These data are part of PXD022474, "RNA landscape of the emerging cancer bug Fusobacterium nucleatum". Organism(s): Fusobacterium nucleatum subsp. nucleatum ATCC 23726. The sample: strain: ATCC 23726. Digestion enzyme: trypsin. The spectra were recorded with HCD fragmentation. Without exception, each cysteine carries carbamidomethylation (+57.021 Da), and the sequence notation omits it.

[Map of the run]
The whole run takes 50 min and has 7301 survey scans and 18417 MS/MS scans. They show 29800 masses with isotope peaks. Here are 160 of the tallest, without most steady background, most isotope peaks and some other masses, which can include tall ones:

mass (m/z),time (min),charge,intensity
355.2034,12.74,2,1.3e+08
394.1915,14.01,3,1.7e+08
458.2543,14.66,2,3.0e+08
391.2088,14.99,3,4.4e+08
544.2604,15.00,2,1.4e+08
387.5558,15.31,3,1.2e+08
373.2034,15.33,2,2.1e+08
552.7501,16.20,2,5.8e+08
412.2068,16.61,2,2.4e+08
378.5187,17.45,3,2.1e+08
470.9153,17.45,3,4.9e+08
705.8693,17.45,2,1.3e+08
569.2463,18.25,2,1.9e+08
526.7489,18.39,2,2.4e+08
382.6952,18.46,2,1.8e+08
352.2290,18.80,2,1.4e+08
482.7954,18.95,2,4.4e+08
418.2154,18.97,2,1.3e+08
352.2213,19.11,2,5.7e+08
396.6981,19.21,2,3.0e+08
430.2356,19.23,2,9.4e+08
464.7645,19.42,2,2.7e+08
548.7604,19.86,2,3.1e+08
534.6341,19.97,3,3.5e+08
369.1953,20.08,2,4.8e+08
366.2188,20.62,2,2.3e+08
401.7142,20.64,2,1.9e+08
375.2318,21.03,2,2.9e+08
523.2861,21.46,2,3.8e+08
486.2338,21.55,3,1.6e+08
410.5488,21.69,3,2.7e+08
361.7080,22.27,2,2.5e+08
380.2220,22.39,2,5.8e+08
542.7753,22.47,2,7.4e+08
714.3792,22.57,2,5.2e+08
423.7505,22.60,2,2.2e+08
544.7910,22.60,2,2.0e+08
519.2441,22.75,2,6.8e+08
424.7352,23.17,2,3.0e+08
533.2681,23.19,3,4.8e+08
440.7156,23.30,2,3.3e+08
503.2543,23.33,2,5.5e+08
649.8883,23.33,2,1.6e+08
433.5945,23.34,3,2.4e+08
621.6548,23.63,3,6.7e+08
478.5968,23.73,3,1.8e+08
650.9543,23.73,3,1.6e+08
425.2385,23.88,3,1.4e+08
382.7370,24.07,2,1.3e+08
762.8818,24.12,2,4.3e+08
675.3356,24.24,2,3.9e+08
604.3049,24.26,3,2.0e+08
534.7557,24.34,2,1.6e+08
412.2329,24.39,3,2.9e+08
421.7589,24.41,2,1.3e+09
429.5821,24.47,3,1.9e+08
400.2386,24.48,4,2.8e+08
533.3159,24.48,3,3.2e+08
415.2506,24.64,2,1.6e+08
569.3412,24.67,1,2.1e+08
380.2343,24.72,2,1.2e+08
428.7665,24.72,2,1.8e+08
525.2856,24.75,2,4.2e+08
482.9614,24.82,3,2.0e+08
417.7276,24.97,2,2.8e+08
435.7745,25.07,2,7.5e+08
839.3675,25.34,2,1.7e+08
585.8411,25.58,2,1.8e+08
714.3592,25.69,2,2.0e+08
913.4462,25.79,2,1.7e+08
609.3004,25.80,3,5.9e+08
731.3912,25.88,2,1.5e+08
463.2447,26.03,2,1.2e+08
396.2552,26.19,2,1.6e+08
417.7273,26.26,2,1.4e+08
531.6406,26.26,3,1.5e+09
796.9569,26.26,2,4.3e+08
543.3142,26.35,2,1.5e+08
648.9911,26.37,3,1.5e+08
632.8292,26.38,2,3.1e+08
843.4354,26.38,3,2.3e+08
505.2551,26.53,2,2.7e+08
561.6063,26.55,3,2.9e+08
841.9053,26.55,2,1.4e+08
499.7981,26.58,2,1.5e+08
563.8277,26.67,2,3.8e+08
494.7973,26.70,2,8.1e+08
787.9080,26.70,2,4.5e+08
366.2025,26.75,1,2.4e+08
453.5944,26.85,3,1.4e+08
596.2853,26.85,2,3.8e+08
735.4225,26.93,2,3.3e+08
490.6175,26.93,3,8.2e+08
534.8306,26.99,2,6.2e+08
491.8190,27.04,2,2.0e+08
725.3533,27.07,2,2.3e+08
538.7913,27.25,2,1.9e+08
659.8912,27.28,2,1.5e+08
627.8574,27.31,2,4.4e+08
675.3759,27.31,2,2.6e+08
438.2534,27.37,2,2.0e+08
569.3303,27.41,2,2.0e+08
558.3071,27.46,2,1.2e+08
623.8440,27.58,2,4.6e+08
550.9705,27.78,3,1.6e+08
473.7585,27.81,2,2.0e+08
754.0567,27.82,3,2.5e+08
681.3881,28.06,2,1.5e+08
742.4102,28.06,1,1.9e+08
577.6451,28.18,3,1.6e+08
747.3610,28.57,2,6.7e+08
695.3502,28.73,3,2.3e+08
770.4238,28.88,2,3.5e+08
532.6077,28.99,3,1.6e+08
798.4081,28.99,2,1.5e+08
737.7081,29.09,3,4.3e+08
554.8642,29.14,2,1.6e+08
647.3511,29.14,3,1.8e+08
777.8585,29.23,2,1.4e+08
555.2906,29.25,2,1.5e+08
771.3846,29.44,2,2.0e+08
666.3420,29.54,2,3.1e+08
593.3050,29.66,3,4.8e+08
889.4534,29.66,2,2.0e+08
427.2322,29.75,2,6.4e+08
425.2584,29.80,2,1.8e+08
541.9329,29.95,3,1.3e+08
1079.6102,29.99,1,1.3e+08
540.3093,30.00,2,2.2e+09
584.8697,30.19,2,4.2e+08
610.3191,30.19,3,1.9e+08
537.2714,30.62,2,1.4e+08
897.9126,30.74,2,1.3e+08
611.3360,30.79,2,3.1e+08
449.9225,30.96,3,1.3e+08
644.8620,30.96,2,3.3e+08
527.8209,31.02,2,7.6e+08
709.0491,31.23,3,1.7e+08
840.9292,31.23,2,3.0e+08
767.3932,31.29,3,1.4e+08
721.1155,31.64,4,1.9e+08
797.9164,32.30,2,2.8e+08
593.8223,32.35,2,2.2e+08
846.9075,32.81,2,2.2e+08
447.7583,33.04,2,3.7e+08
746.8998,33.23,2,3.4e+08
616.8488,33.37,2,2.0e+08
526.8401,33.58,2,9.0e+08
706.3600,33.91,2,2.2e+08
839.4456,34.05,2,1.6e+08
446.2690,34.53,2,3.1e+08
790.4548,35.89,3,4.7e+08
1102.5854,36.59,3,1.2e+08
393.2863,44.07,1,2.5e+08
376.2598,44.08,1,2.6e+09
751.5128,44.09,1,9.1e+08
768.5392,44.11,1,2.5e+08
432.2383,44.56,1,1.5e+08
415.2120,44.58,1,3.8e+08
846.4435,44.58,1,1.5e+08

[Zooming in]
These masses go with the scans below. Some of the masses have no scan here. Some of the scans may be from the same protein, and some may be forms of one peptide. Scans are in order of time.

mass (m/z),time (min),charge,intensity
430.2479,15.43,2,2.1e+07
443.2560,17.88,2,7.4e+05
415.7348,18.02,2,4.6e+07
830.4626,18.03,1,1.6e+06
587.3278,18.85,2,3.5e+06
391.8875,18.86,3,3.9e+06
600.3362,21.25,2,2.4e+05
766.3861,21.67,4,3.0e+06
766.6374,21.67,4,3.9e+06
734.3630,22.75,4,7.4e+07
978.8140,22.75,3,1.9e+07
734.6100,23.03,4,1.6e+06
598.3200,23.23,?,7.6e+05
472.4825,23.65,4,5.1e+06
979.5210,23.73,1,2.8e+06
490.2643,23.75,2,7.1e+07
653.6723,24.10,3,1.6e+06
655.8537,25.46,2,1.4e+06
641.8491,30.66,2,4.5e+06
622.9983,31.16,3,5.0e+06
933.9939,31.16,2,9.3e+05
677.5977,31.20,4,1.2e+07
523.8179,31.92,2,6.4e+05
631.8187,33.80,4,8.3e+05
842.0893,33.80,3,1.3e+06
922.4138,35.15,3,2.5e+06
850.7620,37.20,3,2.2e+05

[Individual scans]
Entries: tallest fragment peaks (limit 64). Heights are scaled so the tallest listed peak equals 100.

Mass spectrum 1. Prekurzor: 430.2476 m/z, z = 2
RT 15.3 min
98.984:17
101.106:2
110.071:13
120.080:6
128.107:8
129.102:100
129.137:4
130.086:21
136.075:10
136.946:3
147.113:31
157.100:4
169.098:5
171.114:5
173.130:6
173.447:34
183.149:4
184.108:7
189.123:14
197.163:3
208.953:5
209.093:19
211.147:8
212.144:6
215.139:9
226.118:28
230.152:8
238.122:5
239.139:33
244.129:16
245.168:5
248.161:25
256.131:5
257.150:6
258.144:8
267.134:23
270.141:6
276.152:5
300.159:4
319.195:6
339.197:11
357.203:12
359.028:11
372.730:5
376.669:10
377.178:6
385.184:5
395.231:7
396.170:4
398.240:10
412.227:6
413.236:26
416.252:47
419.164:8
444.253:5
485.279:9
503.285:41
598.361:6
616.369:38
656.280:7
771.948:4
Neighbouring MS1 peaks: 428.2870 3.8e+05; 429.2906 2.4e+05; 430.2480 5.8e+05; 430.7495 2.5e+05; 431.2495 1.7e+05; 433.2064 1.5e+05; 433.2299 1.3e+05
Assigned peaks: 147.113 y1+ +K | 248.161 y2+ +T | 319.195 y3+ +A | 416.252 y4+ +P | 503.285 y5+ +S | 616.369 y6+ +L | 372.730 y7++ +K | 244.129 b2+ +DK | 444.253 b4+ +LS | 129.102 y1-H2O+ | 130.086 y1-NH3+ | 230.152 y2-H2O+ | 398.240 y4-H2O+ | 485.279 y5-H2O+ | 598.361 y6-H2O+ | 226.118 b2-H2O+ | 339.197 b3-H2O+ | 256.131 int. SPA | 101.106 Imm-K
Peptide call: DKLSPATK (0.99)

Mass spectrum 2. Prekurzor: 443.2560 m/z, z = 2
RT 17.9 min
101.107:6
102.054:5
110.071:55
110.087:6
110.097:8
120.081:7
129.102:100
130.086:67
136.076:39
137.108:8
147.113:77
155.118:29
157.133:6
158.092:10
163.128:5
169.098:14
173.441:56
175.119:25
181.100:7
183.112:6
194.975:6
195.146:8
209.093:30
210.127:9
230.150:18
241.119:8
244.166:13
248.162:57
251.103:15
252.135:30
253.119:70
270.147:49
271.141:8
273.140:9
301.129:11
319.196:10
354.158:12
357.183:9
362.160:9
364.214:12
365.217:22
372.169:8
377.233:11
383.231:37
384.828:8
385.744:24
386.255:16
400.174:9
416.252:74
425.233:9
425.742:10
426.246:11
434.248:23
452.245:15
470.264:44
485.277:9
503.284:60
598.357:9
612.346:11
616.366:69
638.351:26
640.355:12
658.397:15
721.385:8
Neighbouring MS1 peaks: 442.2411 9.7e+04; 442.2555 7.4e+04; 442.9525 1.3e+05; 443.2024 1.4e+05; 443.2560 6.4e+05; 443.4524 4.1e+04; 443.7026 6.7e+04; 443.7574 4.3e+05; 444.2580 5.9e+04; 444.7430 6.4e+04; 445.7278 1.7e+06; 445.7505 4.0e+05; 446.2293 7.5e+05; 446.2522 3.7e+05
Relative to scan 1, the neutral mass is about 26.02 Da heavier. Shared peaks include scan 1's y1+, y2+, y3+, y4+, y5+ and y6+. Shifted by that mass: scan 1's b2+ to 270.147, b4+ to 470.264.
Assigned peaks: 147.113 y1+ +K | 248.162 y2+ +T | 319.196 y3+ +A | 416.252 y4+ +P | 503.284 y5+ +S | 616.366 y6+ +L | 270.147 b2+ +[+26.0157]-DK | 383.231 b3+ +L | 470.264 b4+ +S | 638.351 b6+ +PA | 129.102 y1-H2O+ | 130.086 y1-NH3+ | 230.150 y2-H2O+ | 485.277 y5-H2O+ | 598.357 y6-H2O+ | 252.135 b2-H2O+ | 253.119 b2-NH3+ | 365.217 b3-H2O+ | 452.245 b4-H2O+ | 721.385 b7-H2O+ | 434.248 p-H2O++ | 169.098 int. PA | 101.107 Imm-K
Peptide call: [+26.0157]-DKLSPATK (0.90)

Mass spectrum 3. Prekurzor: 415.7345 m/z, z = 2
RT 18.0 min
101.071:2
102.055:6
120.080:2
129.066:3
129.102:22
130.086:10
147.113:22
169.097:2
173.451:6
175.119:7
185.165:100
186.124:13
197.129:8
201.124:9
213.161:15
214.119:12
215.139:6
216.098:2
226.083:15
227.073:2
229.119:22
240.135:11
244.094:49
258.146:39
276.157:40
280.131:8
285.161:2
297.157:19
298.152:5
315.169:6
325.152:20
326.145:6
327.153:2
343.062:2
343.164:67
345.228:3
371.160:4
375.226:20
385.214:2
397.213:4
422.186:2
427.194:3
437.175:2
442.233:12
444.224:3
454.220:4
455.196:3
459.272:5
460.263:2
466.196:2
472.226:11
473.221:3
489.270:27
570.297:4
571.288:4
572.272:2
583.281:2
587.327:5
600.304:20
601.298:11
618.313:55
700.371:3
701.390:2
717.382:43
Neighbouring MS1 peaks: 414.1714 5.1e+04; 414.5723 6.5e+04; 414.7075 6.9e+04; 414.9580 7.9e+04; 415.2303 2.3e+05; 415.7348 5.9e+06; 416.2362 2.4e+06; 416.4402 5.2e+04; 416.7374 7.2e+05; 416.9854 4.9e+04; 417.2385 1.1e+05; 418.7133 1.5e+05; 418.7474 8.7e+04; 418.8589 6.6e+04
Assigned peaks: 147.113 y1+ +K | 276.157 y2+ +E | 375.226 y3+ +V | 489.270 y4+ +N | 618.313 y5+ +E | 717.382 y6+ +V | 213.161 b2+ +IV | 129.102 y1-H2O+ | 130.086 y1-NH3+ | 258.146 y2-H2O+ | 600.304 y5-H2O+ | 185.165 a2+ | 186.124 int. NV-CO | 201.124 int. VE-CO | 214.119 int. NV | 216.098 int. EN-CO | 226.083 int. EN-H2O | 229.119 int. VE | 244.094 int. EN | 325.152 int. VEN-H2O | 343.164 int. VEN | 442.233 int. VENV | 102.055 Imm-E
Peptide call: IVENVEK (0.98)

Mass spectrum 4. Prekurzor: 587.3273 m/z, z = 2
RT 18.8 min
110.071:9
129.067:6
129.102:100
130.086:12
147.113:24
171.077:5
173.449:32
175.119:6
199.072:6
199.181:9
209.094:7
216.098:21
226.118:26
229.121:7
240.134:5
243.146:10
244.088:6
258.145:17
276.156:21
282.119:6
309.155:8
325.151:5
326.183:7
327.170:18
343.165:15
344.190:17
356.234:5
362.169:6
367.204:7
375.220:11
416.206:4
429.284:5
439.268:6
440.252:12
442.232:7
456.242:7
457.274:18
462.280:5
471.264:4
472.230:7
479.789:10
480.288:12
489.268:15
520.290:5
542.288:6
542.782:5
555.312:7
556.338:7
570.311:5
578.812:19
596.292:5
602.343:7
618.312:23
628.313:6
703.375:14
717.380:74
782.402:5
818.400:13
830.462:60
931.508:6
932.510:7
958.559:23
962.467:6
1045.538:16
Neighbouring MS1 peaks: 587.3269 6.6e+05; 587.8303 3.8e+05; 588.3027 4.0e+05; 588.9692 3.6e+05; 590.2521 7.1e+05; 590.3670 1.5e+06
Relative to scan 3, the neutral mass is about 343.19 Da heavier. Shared peaks include that scan's y1+, y2+, y3+, y4+, y5+ and y6+. Shifted by that mass: that scan's b2+ to 556.338 (b5+ here).
Assigned peaks: 147.113 y1+ +K | 276.156 y2+ +E | 375.220 y3+ +V | 489.268 y4+ +N | 618.312 y5+ +E | 717.380 y6+ +V | 830.462 y7+ +I | 958.559 y8+ +K | 479.789 y8++ | 216.098 b2+ +TN | 344.190 b3+ +K | 457.274 b4+ +I | 556.338 b5+ +V | 129.102 y1-H2O+ | 130.086 y1-NH3+ | 258.145 y2-H2O+ | 471.264 y4-H2O+ | 199.072 b2-NH3+ | 326.183 b3-H2O+ | 327.170 b3-NH3+ | 439.268 b4-H2O+ | 440.252 b4-NH3+ | 782.402 b7-NH3+ | 429.284 a4+ | 578.812 p-NH3++ | 243.146 int. NK | 442.232 int. VENV | 456.242 int. IVEN | 480.288 y8++ isotope
Peptide call: TNKIVENVEK (0.99)

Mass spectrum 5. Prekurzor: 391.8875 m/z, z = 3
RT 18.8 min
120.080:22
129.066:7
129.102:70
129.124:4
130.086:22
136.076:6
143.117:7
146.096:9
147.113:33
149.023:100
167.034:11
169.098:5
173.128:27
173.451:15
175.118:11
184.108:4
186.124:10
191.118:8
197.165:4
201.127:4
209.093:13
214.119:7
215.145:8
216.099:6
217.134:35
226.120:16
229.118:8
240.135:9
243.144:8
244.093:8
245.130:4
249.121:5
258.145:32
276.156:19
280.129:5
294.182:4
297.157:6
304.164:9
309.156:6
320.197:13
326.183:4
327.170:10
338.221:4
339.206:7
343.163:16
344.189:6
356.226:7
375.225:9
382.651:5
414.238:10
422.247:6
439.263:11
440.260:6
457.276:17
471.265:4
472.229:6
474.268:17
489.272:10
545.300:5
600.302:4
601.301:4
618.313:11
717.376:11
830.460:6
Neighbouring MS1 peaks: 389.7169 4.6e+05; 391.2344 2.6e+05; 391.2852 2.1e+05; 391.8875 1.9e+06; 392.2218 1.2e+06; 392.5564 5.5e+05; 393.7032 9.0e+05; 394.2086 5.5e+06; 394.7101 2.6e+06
Same neutral mass as scan 4, at another charge and at about the same time. Shared peaks include that scan's b4+, y1+, y2+, y3+, y4+, y5+, y6+ and y7+.
Assigned peaks: 147.113 y1+ +K | 276.156 y2+ +E | 375.225 y3+ +V | 489.272 y4+ +N | 618.313 y5+ +E | 717.376 y6+ +V | 830.460 y7+ +I | 216.099 b2+ +TN | 344.189 b3+ +K | 457.276 b4+ +I | 129.102 y1-H2O+ | 130.086 y1-NH3+ | 258.145 y2-H2O+ | 471.265 y4-H2O+ | 600.302 y5-H2O+ | 326.183 b3-H2O+ | 327.170 b3-NH3+ | 439.263 b4-H2O+ | 343.163 int. VEN
Peptide call: TNKIVENVEK (0.99)

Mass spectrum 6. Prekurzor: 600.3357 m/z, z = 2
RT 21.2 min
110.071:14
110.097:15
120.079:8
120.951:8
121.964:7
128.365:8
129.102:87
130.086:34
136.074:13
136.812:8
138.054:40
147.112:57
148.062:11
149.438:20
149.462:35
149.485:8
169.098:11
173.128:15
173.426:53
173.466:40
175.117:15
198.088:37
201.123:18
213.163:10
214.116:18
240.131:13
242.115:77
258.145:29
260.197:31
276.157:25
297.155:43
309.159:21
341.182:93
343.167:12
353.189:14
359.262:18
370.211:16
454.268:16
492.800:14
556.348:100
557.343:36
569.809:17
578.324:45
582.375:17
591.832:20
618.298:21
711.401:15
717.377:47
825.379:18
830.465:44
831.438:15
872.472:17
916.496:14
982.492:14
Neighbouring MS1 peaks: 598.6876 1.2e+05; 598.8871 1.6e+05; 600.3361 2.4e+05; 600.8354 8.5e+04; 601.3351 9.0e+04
Against scan 5, the neutral mass is about 26.02 Da heavier. Shared peaks include that scan's y1+, y2+, y5+, y6+ and y7+. Shifted by that mass: scan 5's b2+ to 242.115, b3+ to 370.211.
Assigned peaks: 147.112 y1+ +K | 276.157 y2+ +E | 618.298 y5+ +ENV | 717.377 y6+ +V | 830.465 y7+ +I | 242.115 b2+ +[+26.0157]-TN | 370.211 b3+ +K | 711.401 b6+ +IVE | 129.102 y1-H2O+ | 130.086 y1-NH3+ | 258.145 y2-H2O+ | 353.189 b3-NH3+ | 214.116 a2+ | 591.832 p-NH3++
Peptide call: [+26.0157]-TNKIVENVEK (0.85)

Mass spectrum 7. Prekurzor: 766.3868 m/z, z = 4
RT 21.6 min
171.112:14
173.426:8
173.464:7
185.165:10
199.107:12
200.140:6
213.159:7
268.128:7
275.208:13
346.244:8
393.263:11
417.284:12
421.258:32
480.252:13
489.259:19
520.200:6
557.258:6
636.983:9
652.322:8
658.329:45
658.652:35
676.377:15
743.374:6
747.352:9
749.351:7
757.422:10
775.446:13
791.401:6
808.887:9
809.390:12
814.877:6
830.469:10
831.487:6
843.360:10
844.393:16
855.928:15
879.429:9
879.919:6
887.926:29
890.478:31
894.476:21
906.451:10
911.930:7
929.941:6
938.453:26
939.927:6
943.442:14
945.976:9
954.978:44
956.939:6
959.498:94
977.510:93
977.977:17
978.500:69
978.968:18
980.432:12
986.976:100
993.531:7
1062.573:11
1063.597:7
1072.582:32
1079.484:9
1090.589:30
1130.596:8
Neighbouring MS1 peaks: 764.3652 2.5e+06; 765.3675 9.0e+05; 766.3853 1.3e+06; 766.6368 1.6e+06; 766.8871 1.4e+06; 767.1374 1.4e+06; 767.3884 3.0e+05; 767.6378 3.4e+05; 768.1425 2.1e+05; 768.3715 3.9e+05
Assigned peaks: 275.208 y2+ +KK | 346.244 y3+ +A | 417.284 y4+ +A | 894.476 y9+ | 993.531 y10+ +V | 1130.596 y11+ +H | 808.887 y15++ | 844.393 y16++ +A | 887.926 y17++ +S | 938.453 y18++ +T | 986.976 y19++ +P | 658.329 y19+++ | 213.159 b2+ +VL | 421.258 b4+ +AH | 676.377 b7+ +PAS | 775.446 b8+ +V | 890.478 b9+ +D | 977.510 b10+ +S | 489.259 b10++ | 1090.589 b11+ +I | 830.469 y9-CH4SO+ | 855.928 y17-CH4SO++ | 906.451 y18-CH4SO++ | 929.941 y18-NH3++ | 954.978 y19-CH4SO++ | 977.977 y19-H2O++ | 757.422 b8-H2O+ | 959.498 b10-H2O+ | 480.252 b10-H2O++ | 1072.582 b11-H2O+ | 185.165 a2+ | 393.263 a4+ | 171.112 int. VA | 199.107 int. PT | 200.140 int. AK | 557.258 int. PASVDS | 809.390 y15++ isotope
Peptide call: VLAHPASVDSIPTSANQEDHVSM[+15.9949]GSVAAKK (0.99)

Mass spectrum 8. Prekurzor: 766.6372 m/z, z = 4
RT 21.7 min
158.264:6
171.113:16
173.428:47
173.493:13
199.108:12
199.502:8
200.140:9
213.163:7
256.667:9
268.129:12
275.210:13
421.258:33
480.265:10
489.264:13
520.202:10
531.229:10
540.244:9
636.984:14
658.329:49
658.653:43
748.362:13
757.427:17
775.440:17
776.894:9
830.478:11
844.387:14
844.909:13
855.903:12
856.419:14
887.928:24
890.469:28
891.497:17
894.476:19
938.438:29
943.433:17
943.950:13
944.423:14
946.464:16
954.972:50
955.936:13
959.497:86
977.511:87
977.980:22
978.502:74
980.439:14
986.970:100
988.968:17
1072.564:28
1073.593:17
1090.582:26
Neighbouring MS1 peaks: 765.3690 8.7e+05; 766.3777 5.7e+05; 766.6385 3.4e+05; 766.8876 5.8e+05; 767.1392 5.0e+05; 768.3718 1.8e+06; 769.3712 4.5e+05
Assigned peaks: 275.210 y2+ +KK | 894.476 y9+ | 887.928 y17++ | 938.438 y18++ +T | 986.970 y19++ +P | 658.329 y19+++ | 213.163 b2+ +VL | 421.258 b4+ +AH | 775.440 b8+ | 890.469 b9+ +D | 977.511 b10+ +S | 489.264 b10++ | 1090.582 b11+ +I | 830.478 y9-CH4SO+ | 977.980 y19-H2O++ | 757.427 b8-H2O+ | 959.497 b10-H2O+ | 1072.564 b11-H2O+ | 171.113 int. VA | 199.108 int. PT | 200.140 int. AK
Peptide call: VLAHPASVDSIPTSANQEDHVSM[+15.9949]GSVAAKK selected as M+1 (0.90)

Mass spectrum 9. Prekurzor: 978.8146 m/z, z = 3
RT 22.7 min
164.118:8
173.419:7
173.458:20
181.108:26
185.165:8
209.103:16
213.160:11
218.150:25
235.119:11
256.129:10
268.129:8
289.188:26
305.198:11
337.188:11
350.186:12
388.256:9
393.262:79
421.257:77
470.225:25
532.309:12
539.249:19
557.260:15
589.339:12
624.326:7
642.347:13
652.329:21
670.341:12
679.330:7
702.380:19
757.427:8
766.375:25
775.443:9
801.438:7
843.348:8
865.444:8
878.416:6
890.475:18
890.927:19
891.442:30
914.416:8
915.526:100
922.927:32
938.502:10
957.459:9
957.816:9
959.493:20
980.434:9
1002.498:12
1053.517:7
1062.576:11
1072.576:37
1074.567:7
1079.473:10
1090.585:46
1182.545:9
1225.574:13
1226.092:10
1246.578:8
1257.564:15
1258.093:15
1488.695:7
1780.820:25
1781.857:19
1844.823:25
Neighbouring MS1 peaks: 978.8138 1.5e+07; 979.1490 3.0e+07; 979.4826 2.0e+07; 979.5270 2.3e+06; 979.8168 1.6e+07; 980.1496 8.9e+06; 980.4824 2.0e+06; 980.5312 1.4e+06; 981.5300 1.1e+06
Relative to scan 7, this peptide measures about 128.10 Da lighter. The peaks in common include that scan's b2+, b4+, b8+, b9+ and b11+. Moved by the same mass: scan 7's y3+ to 218.150 (y2+ here), y4+ to 289.188 (y3+ here), y9+ to 766.375 (y8+ here), y10+ to 865.444 (y9+ here), y11+ to 1002.498 (y10+ here).
Assigned peaks: 218.150 y2+ +AK | 289.188 y3+ +A | 388.256 y4+ +V | 532.309 y6+ +GS | 766.375 y8+ +SM[+15.9949] | 865.444 y9+ +V | 1002.498 y10+ +H | 1246.578 y12+ +ED | 1488.695 y14+ +NQ | 1844.823 y18+ | 922.927 y18++ | 213.160 b2+ +VL | 421.257 b4+ +AH | 589.339 b6+ +PA | 775.443 b8+ +SV | 890.475 b9+ +D | 1090.585 b11+ +SI | 702.380 y8-CH4SO+ | 938.502 y10-CH4SO+ | 890.927 y18-CH4SO++ | 914.416 y18-NH3++ | 757.427 b8-H2O+ | 959.493 b10-H2O+ | 1072.576 b11-H2O+ | 185.165 a2+ | 393.262 a4+ | 256.129 int. PAS | 470.225 int. PASVD | 557.260 int. PASVDS
Peptide call: VLAHPASVDSIPTSANQEDHVSM[+15.9949]GSVAAK (0.99)

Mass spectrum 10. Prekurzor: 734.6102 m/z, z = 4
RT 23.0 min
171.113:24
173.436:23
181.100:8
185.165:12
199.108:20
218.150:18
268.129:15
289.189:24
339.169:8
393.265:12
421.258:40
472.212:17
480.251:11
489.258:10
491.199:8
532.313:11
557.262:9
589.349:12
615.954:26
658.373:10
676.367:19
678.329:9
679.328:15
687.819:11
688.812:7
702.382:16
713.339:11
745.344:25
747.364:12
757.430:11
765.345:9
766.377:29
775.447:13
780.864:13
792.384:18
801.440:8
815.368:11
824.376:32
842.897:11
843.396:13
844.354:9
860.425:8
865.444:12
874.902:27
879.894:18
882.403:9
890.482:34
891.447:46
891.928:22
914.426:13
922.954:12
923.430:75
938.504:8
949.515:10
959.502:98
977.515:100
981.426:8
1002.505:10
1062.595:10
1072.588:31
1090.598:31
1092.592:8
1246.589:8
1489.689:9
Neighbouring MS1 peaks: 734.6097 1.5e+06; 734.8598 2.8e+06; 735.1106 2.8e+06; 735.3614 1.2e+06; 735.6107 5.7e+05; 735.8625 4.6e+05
Compared with scan 9, the neutral mass is about 0.99 Da heavier. The peaks in common include that scan's b11+, y2+, y3+, y6+, y8+, y9+, y10+ and y12+. Shifted by that mass, divided by the ion's charge: that scan's y14+ to 1489.689, y18++ to 923.430.
Assigned peaks: 218.150 y2+ +AK | 289.189 y3+ +A | 532.313 y6+ +GSV | 766.377 y8+ +SM[+15.9949] | 865.444 y9+ +V | 1002.505 y10+ +H | 1246.589 y12+ +ED | 687.819 y13++ +Q | 1489.689 y14+ +N[+0.9840] | 745.344 y14++ | 780.864 y15++ +A | 824.376 y16++ +S | 874.902 y17++ +T | 923.430 y18++ +P | 615.954 y18+++ | 421.258 b4+ | 589.349 b6+ +PA | 676.367 b7+ +S | 775.447 b8+ +V | 890.482 b9+ +D | 977.515 b10+ +S | 489.258 b10++ | 1090.598 b11+ +I | 702.382 y8-CH4SO+ | 713.339 y14-CH4SO++ | 815.368 y16-H2O++ | 842.897 y17-CH4SO++ | 914.426 y18-H2O++ | 658.373 b7-H2O+ | 757.430 b8-H2O+ | 959.502 b10-H2O+ | 480.251 b10-H2O++ | 1072.588 b11-H2O+ | 185.165 a2+ | 393.265 a4+ | 949.515 a10+ | 1062.595 a11+ | 171.113 int. VA | 181.100 int. PT-H2O | 199.108 int. PT | 557.262 int. PASVDS | 843.396 y17-CH4SO++ isotope
Peptide call: VLAHPASVDSIPTSAN[+0.9840]QEDHVSM[+15.9949]GSVAAK (0.95)

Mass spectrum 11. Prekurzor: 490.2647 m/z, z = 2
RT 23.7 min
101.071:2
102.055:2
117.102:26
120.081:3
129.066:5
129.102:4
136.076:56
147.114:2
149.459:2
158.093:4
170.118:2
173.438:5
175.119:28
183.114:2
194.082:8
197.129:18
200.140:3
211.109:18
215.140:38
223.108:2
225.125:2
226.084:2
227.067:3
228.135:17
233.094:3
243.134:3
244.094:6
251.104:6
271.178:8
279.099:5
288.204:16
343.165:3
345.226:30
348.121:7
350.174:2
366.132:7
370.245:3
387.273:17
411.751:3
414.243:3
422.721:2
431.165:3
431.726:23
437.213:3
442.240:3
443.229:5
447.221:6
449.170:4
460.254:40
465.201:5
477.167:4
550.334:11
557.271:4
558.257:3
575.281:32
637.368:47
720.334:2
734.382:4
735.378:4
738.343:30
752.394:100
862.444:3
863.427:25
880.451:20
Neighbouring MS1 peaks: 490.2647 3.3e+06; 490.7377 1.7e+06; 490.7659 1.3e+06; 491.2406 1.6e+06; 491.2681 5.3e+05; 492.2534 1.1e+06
Assigned peaks: 175.119 y1+ +R | 288.204 y2+ +L | 387.273 y3+ +V | 550.334 y4+ +Y | 637.368 y5+ +S | 752.394 y6+ +D | 880.451 y7+ +Q | 228.135 b2+ +VQ | 343.165 b3+ +D | 158.093 y1-NH3+ | 271.178 y2-NH3+ | 370.245 y3-NH3+ | 734.382 y6-H2O+ | 735.378 y6-NH3+ | 862.444 y7-H2O+ | 863.427 y7-NH3+ | 431.726 y7-H2O++ | 211.109 b2-NH3+ | 200.140 a2+ | 223.108 int. SY-CO | 233.094 int. SY-H2O | 244.094 int. QD | 251.104 int. SY | 348.121 int. DSY-H2O | 350.174 int. SYV | 366.132 int. DSY | 465.201 int. DSYV | 101.071 Imm-Q | 136.076 Imm-Y
Peptide call: VQDSYVLR (0.99)

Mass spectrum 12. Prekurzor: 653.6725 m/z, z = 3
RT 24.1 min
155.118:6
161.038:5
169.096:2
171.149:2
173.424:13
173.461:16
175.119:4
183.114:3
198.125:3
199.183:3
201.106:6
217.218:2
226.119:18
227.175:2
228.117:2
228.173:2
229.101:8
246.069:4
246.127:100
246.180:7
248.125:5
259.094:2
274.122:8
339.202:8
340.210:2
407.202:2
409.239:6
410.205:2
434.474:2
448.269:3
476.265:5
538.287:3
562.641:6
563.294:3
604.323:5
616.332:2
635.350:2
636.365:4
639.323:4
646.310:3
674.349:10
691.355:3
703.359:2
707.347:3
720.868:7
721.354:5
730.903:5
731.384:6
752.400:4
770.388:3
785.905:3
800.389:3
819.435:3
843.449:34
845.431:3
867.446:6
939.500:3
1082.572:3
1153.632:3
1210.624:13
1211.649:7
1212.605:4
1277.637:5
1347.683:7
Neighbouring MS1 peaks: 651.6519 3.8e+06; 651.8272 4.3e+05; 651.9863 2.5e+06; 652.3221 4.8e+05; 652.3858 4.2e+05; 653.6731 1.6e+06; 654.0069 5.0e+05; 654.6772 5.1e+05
Assigned peaks: 246.180 y2+ +VK | 409.239 y3+ +Y | 538.287 y4+ +E | 867.446 y7+ +DTL | 1082.572 y9+ +SK | 1153.632 y10+ +A | 1210.624 y11+ +G | 1347.683 y12+ +H | 674.349 y12++ | 730.903 y13++ +I | 843.449 y15++ +PQ | 274.122 b2+ +CI | 228.173 y2-H2O+ | 785.905 y14-H2O++ | 646.310 b12-NH3++ | 246.127 a2+ | 198.125 int. PQ-CO | 226.119 int. PQ | 339.202 int. IPQ | 476.265 int. PQIH | 604.323 int. PQIHGA
Peptide call: CIPQIHGASKDTLEYVK (0.99)

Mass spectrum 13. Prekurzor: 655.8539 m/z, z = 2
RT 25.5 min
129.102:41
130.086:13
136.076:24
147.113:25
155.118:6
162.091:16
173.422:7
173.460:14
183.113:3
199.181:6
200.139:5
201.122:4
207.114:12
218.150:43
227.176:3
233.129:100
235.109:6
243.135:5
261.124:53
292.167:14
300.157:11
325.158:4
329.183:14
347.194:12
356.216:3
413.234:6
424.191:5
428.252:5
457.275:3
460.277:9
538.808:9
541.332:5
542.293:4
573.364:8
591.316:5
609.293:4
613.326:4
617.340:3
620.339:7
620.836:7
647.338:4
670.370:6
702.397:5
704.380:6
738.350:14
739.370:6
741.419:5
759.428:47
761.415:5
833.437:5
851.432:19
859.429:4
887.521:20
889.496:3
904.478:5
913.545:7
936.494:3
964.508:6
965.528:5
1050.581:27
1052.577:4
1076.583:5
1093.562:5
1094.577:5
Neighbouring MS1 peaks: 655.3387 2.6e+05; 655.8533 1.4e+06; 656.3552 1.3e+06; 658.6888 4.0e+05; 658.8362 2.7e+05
Assigned peaks: none
Peptide call: unidentified

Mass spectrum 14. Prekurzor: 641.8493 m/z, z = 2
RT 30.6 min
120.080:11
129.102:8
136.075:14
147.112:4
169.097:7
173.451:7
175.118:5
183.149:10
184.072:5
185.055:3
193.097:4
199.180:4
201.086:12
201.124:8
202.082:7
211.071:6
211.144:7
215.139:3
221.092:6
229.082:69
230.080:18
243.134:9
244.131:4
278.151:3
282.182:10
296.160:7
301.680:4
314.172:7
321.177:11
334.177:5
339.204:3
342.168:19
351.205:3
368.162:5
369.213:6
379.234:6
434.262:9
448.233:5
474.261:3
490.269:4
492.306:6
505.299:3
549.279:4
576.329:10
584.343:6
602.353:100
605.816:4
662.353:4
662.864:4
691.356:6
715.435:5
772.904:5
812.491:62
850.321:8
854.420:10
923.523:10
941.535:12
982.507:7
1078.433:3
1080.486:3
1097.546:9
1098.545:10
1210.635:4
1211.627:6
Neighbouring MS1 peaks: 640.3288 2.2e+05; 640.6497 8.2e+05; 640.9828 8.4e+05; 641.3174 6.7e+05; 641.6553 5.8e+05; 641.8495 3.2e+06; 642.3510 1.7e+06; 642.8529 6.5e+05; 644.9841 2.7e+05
Assigned peaks: 147.112 y1+ +K | 321.177 y3+ +SS | 434.262 y4+ +L | 505.299 y5+ +A | 602.353 y6+ +P | 301.680 y6++ | 715.435 y7+ +I | 812.491 y8+ +P | 941.535 y9+ +E | 229.082 b2+ +[+42.0106]-AD | 342.168 b3+ +I | 129.102 y1-H2O+ | 584.343 y6-H2O+ | 923.523 y9-H2O+ | 211.071 b2-H2O+ | 201.086 a2+ | 314.172 a3+ | 169.097 int. PA | 183.149 int. PI-CO | 201.124 int. LS | 211.144 int. PI | 215.139 int. IE-CO | 243.134 int. IE | 282.182 int. IPA | 369.213 int. PALS | 379.234 int. PIPA
Peptide call: [+42.0106]-ADIEPIPALSSK (0.85)

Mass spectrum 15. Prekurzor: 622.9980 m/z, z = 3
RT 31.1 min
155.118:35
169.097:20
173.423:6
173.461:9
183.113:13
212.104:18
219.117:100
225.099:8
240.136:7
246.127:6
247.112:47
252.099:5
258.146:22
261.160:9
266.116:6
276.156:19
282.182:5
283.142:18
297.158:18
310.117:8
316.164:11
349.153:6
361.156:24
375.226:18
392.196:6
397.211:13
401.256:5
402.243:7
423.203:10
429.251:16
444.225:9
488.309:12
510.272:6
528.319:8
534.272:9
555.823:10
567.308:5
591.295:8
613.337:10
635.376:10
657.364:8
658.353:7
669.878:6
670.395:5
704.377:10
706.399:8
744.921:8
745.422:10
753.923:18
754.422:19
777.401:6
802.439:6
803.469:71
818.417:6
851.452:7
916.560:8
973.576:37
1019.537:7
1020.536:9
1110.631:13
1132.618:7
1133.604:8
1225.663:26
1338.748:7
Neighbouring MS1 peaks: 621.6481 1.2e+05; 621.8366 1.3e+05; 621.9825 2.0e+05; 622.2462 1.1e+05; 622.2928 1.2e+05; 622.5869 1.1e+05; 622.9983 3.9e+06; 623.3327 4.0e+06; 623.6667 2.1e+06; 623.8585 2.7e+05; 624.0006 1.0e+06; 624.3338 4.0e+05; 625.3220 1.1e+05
Assigned peaks: 276.156 y2+ +EK | 375.226 y3+ +V | 488.309 y4+ +L | 635.376 y5+ +F | 803.469 y7+ +PA | 402.243 y7++ | 916.560 y8+ +L | 973.576 y9+ +G | 1110.631 y10+ +H | 555.823 y10++ | 1225.663 y11+ +N[+0.9840] | 613.337 y11++ | 1338.748 y12+ +I | 669.878 y12++ | 753.923 y14++ +PA | 247.112 b2+ +M[+15.9949]V | 361.156 b3+ +N | 258.146 y2-H2O+ | 744.921 y14-H2O++ | 802.439 y15-NH3++ | 183.113 b2-CH4SO+ | 297.158 b3-CH4SO+ | 219.117 a2+ | 169.097 int. PA | 212.104 int. NP | 261.160 int. FL | 282.182 int. PAI | 283.142 int. NPA | 310.117 int. N[+0.9840]HG | 397.211 int. PAIN[+0.9840] | 423.203 int. IN[+0.9840]HG | 429.251 int. LPAF | 528.319 int. PAFLV | 534.272 int. PAIN[+0.9840]H | 591.295 int. PAIN[+0.9840]HG | 657.364 int. PAFLVE | 745.422 y14-H2O++ isotope | 754.422 y14++ isotope
Peptide call: M[+15.9949]VNPAIN[+0.9840]HGLPAFLVEK (0.99)

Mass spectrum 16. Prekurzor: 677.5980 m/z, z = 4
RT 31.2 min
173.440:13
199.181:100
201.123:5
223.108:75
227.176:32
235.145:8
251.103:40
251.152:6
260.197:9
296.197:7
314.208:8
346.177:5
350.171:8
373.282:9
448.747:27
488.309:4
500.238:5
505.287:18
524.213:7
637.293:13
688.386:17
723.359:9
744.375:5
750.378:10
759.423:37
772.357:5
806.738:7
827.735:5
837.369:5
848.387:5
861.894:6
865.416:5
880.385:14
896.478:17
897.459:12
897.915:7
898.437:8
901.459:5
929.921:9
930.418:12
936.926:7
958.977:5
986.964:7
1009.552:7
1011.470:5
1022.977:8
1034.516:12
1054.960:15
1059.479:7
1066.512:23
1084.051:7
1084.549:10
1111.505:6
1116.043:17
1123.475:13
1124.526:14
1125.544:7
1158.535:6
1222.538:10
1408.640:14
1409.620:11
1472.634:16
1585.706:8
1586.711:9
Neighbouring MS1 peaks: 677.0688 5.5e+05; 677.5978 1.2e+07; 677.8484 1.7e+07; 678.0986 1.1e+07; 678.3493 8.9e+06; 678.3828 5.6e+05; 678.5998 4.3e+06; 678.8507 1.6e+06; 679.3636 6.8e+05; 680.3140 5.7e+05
Assigned peaks: 260.197 y2+ +IK | 373.282 y3+ +L | 488.309 y4+ +D | 688.386 y6+ +AE | 759.423 y7+ +A | 896.478 y8+ +H | 448.747 y8++ | 1009.552 y9+ +I | 505.287 y9++ | 1066.512 y18++ | 1116.043 y19++ +V | 744.375 y19+++ | 827.735 y21+++ +SY | 865.416 y22+++ +I | 227.176 b2+ +II | 314.208 b3+ +S | 1034.516 y18-CH4SO++ | 1084.051 y19-CH4SO++ | 296.197 b3-H2O+ | 897.459 b15-H2O++ | 199.181 a2+ | 201.123 int. IS | 223.108 int. SY-CO | 251.103 int. SY | 251.152 int. IH | 350.171 int. SYV | 1084.549 y19-CH4SO++ isotope
Peptide call: IISYVSEDRPM[+15.9949]YIDIHAAEDLIK (0.99)

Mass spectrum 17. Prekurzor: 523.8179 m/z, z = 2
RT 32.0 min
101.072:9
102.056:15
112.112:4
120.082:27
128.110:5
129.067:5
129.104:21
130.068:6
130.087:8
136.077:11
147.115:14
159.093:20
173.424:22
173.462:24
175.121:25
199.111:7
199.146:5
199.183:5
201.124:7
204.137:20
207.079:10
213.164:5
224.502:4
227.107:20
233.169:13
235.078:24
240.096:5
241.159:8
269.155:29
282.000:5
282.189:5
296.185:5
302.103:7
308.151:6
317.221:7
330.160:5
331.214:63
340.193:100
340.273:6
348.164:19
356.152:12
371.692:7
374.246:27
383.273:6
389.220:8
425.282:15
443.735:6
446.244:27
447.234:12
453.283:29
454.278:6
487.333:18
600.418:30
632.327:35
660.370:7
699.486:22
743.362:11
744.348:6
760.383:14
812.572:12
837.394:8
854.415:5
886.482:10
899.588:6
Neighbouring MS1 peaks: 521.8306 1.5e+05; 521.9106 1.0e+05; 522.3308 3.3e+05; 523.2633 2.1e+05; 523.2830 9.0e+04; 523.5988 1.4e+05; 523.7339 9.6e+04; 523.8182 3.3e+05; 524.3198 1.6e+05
Assigned peaks: 147.115 y1+ +K | 204.137 y2+ +G | 317.221 y3+ +L | 374.246 y4+ +G | 487.333 y5+ +I | 600.418 y6+ +L | 699.486 y7+ +V | 812.572 y8+ +L | 235.078 b2+ +M[+15.9949]S | 348.164 b3+ +L | 447.234 b4+ +V | 129.104 y1-H2O+ | 130.087 y1-NH3+ | 383.273 int. VLIG
Peptide call: M[+15.9949]SLVLIGLGK (0.99)

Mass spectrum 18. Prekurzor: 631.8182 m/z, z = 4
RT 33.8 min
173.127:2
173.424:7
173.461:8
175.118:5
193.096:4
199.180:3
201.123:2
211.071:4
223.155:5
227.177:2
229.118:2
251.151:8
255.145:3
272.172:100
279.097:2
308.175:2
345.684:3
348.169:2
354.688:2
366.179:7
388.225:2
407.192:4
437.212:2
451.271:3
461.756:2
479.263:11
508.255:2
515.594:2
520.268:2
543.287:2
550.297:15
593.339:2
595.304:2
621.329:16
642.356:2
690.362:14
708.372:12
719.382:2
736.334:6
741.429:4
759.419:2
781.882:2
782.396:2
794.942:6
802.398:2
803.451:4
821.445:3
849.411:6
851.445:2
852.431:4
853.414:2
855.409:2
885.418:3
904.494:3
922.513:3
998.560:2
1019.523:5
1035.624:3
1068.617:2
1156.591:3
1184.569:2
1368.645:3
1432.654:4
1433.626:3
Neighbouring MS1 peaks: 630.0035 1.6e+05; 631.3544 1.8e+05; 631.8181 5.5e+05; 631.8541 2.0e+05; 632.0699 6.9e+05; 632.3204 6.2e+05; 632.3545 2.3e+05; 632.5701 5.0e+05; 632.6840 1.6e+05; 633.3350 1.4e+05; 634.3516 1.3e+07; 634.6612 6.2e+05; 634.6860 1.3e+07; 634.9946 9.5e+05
Assigned peaks: 175.118 y1+ +R | 272.172 y2+ +P | 736.334 y6+ | 849.411 y7+ +I | 1019.523 y9+ +GI | 1156.591 y10+ +H | 251.151 b2+ +HL | 366.179 b3+ +D | 479.263 b4+ +I | 550.297 b5+ +A | 621.329 b6+ +A | 708.372 b7+ +S | 354.688 b7++ | 821.445 b8+ +L | 922.513 b9+ +T | 461.756 b9++ | 781.882 b15++ | 255.145 y2-NH3+ | 348.169 b3-H2O+ | 690.362 b7-H2O+ | 345.684 b7-H2O++ | 803.451 b8-H2O+ | 904.494 b9-H2O+ | 223.155 a2+ | 451.271 a4+ | 593.339 a6+ | 173.127 int. SL-CO | 199.180 int. II-CO | 201.123 int. SL | 227.177 int. II | 229.118 int. LD | 279.097 int. YD | 308.175 int. GLH | 437.212 int. EGLH
Peptide call: HLDIAASLTM[+15.9949]EGLHGIIDAYDPR (0.99)

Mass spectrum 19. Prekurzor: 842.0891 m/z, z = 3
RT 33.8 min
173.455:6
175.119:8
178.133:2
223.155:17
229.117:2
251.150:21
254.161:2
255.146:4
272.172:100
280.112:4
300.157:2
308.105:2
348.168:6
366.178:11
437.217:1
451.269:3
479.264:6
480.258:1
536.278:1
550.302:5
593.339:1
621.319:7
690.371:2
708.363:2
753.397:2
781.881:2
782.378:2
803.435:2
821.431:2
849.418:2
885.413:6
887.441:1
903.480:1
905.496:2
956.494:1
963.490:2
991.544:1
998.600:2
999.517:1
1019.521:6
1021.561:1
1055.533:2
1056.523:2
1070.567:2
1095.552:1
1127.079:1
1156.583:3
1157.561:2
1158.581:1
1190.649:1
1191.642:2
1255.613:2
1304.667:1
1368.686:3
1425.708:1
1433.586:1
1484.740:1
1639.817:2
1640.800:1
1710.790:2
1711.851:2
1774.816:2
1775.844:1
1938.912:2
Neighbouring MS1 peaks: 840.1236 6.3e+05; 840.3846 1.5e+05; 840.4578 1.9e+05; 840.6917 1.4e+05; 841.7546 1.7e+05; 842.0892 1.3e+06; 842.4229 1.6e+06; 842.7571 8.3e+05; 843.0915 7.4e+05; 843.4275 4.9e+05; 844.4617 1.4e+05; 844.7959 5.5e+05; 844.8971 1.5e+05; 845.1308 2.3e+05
Same neutral mass as scan 18, at another charge and at about the same time. Recurring here: that scan's b5+, b7+, b15++, y1+, y2+, y7+, y9+ and y10+.
Assigned peaks: 175.119 y1+ +R | 272.172 y2+ +P | 849.418 y7+ | 1019.521 y9+ +GI | 1156.583 y10+ +H | 251.150 b2+ +HL | 366.178 b3+ +D | 479.264 b4+ +I | 550.302 b5+ +A | 708.363 b7+ +AS | 1255.613 b12+ | 1368.686 b13+ +L | 781.881 b15++ +HG | 254.161 y2-H2O+ | 255.146 y2-NH3+ | 1639.817 y15-CH4SO+ | 348.168 b3-H2O+ | 690.371 b7-H2O+ | 803.435 b8-H2O+ | 223.155 a2+ | 451.269 a4+ | 229.117 int. LD | 300.157 int. DIA | 437.217 int. EGLH | 782.378 b15++ isotope
Peptide call: HLDIAASLTM[+15.9949]EGLHGIIDAYDPR (0.99)

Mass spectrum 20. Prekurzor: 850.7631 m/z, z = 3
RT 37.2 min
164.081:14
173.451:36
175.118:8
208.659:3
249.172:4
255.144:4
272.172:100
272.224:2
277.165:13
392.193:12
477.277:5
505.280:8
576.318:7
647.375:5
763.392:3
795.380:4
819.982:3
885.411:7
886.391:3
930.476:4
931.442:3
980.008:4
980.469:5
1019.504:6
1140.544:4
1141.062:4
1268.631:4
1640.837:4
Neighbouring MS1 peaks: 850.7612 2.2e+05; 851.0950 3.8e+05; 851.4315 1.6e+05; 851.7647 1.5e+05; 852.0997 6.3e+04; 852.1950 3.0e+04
Assigned peaks: 175.118 y1+ +R | 272.172 y2+ +P | 1019.504 y9+ | 164.081 b1+ +[+26.0157]-H | 277.165 b2+ +L | 392.193 b3+ +D | 505.280 b4+ +I | 576.318 b5+ +A | 255.144 y2-NH3+ | 249.172 a2+
Peptide call: [+26.0157]-HLDIAASLTM[+15.9949]EGLHGIIDAYDPR (0.35)

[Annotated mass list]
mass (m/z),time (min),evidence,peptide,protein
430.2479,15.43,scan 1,DKLSPATK,hutH1
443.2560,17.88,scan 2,[+26.0157]-DKLSPATK,hutH1
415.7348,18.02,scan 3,IVENVEK,hutH1
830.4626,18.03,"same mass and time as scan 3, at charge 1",IVENVEK,hutH1
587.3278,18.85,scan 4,TNKIVENVEK,hutH1
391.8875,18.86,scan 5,TNKIVENVEK,hutH1
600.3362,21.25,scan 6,[+26.0157]-TNKIVENVEK,hutH1
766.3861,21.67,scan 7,VLAHPASVDSIPTSANQEDHVSM[+15.9949]GSVAAKK,hutH1
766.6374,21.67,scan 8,VLAHPASVDSIPTSANQEDHVSM[+15.9949]GSVAAKK selected as M+1,hutH1
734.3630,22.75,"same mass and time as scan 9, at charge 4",VLAHPASVDSIPTSANQEDHVSM[+15.9949]GSVAAK,hutH1
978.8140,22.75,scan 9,VLAHPASVDSIPTSANQEDHVSM[+15.9949]GSVAAK,hutH1
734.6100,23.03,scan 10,VLAHPASVDSIPTSAN[+0.9840]QEDHVSM[+15.9949]GSVAAK,hutH1
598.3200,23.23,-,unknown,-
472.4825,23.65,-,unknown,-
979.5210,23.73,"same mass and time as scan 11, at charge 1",VQDSYVLR,hutH1
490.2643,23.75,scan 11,VQDSYVLR,hutH1
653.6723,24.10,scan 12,CIPQIHGASKDTLEYVK,hutH1
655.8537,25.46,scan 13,unknown,-
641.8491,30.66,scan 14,[+42.0106]-ADIEPIPALSSK,hutH1
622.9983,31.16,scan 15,M[+15.9949]VNPAIN[+0.9840]HGLPAFLVEK,a variant or close relative of hutH1
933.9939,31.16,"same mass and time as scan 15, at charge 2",M[+15.9949]VNPAIN[+0.9840]HGLPAFLVEK,a variant or close relative of hutH1
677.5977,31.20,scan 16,IISYVSEDRPM[+15.9949]YIDIHAAEDLIK,hutH1
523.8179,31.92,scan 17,M[+15.9949]SLVLIGLGK,hutH1
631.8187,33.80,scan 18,HLDIAASLTM[+15.9949]EGLHGIIDAYDPR,hutH1
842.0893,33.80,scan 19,HLDIAASLTM[+15.9949]EGLHGIIDAYDPR,hutH1
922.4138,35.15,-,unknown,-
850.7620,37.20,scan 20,[+26.0157]-HLDIAASLTM[+15.9949]EGLHGIIDAYDPR (only a guess),"hutH1, if the peptide is right"

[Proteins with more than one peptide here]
- Scans 1, 2, 3, 4, 5, 6, 7, 8, 9, 10, 11, 12, 14, 15, 16, 17, 18 and 19: 12 peptides of Histidine ammonia-lyase 1 (hutH1, Q8RFC2) or of its close relatives. Scan 20 may belong here too.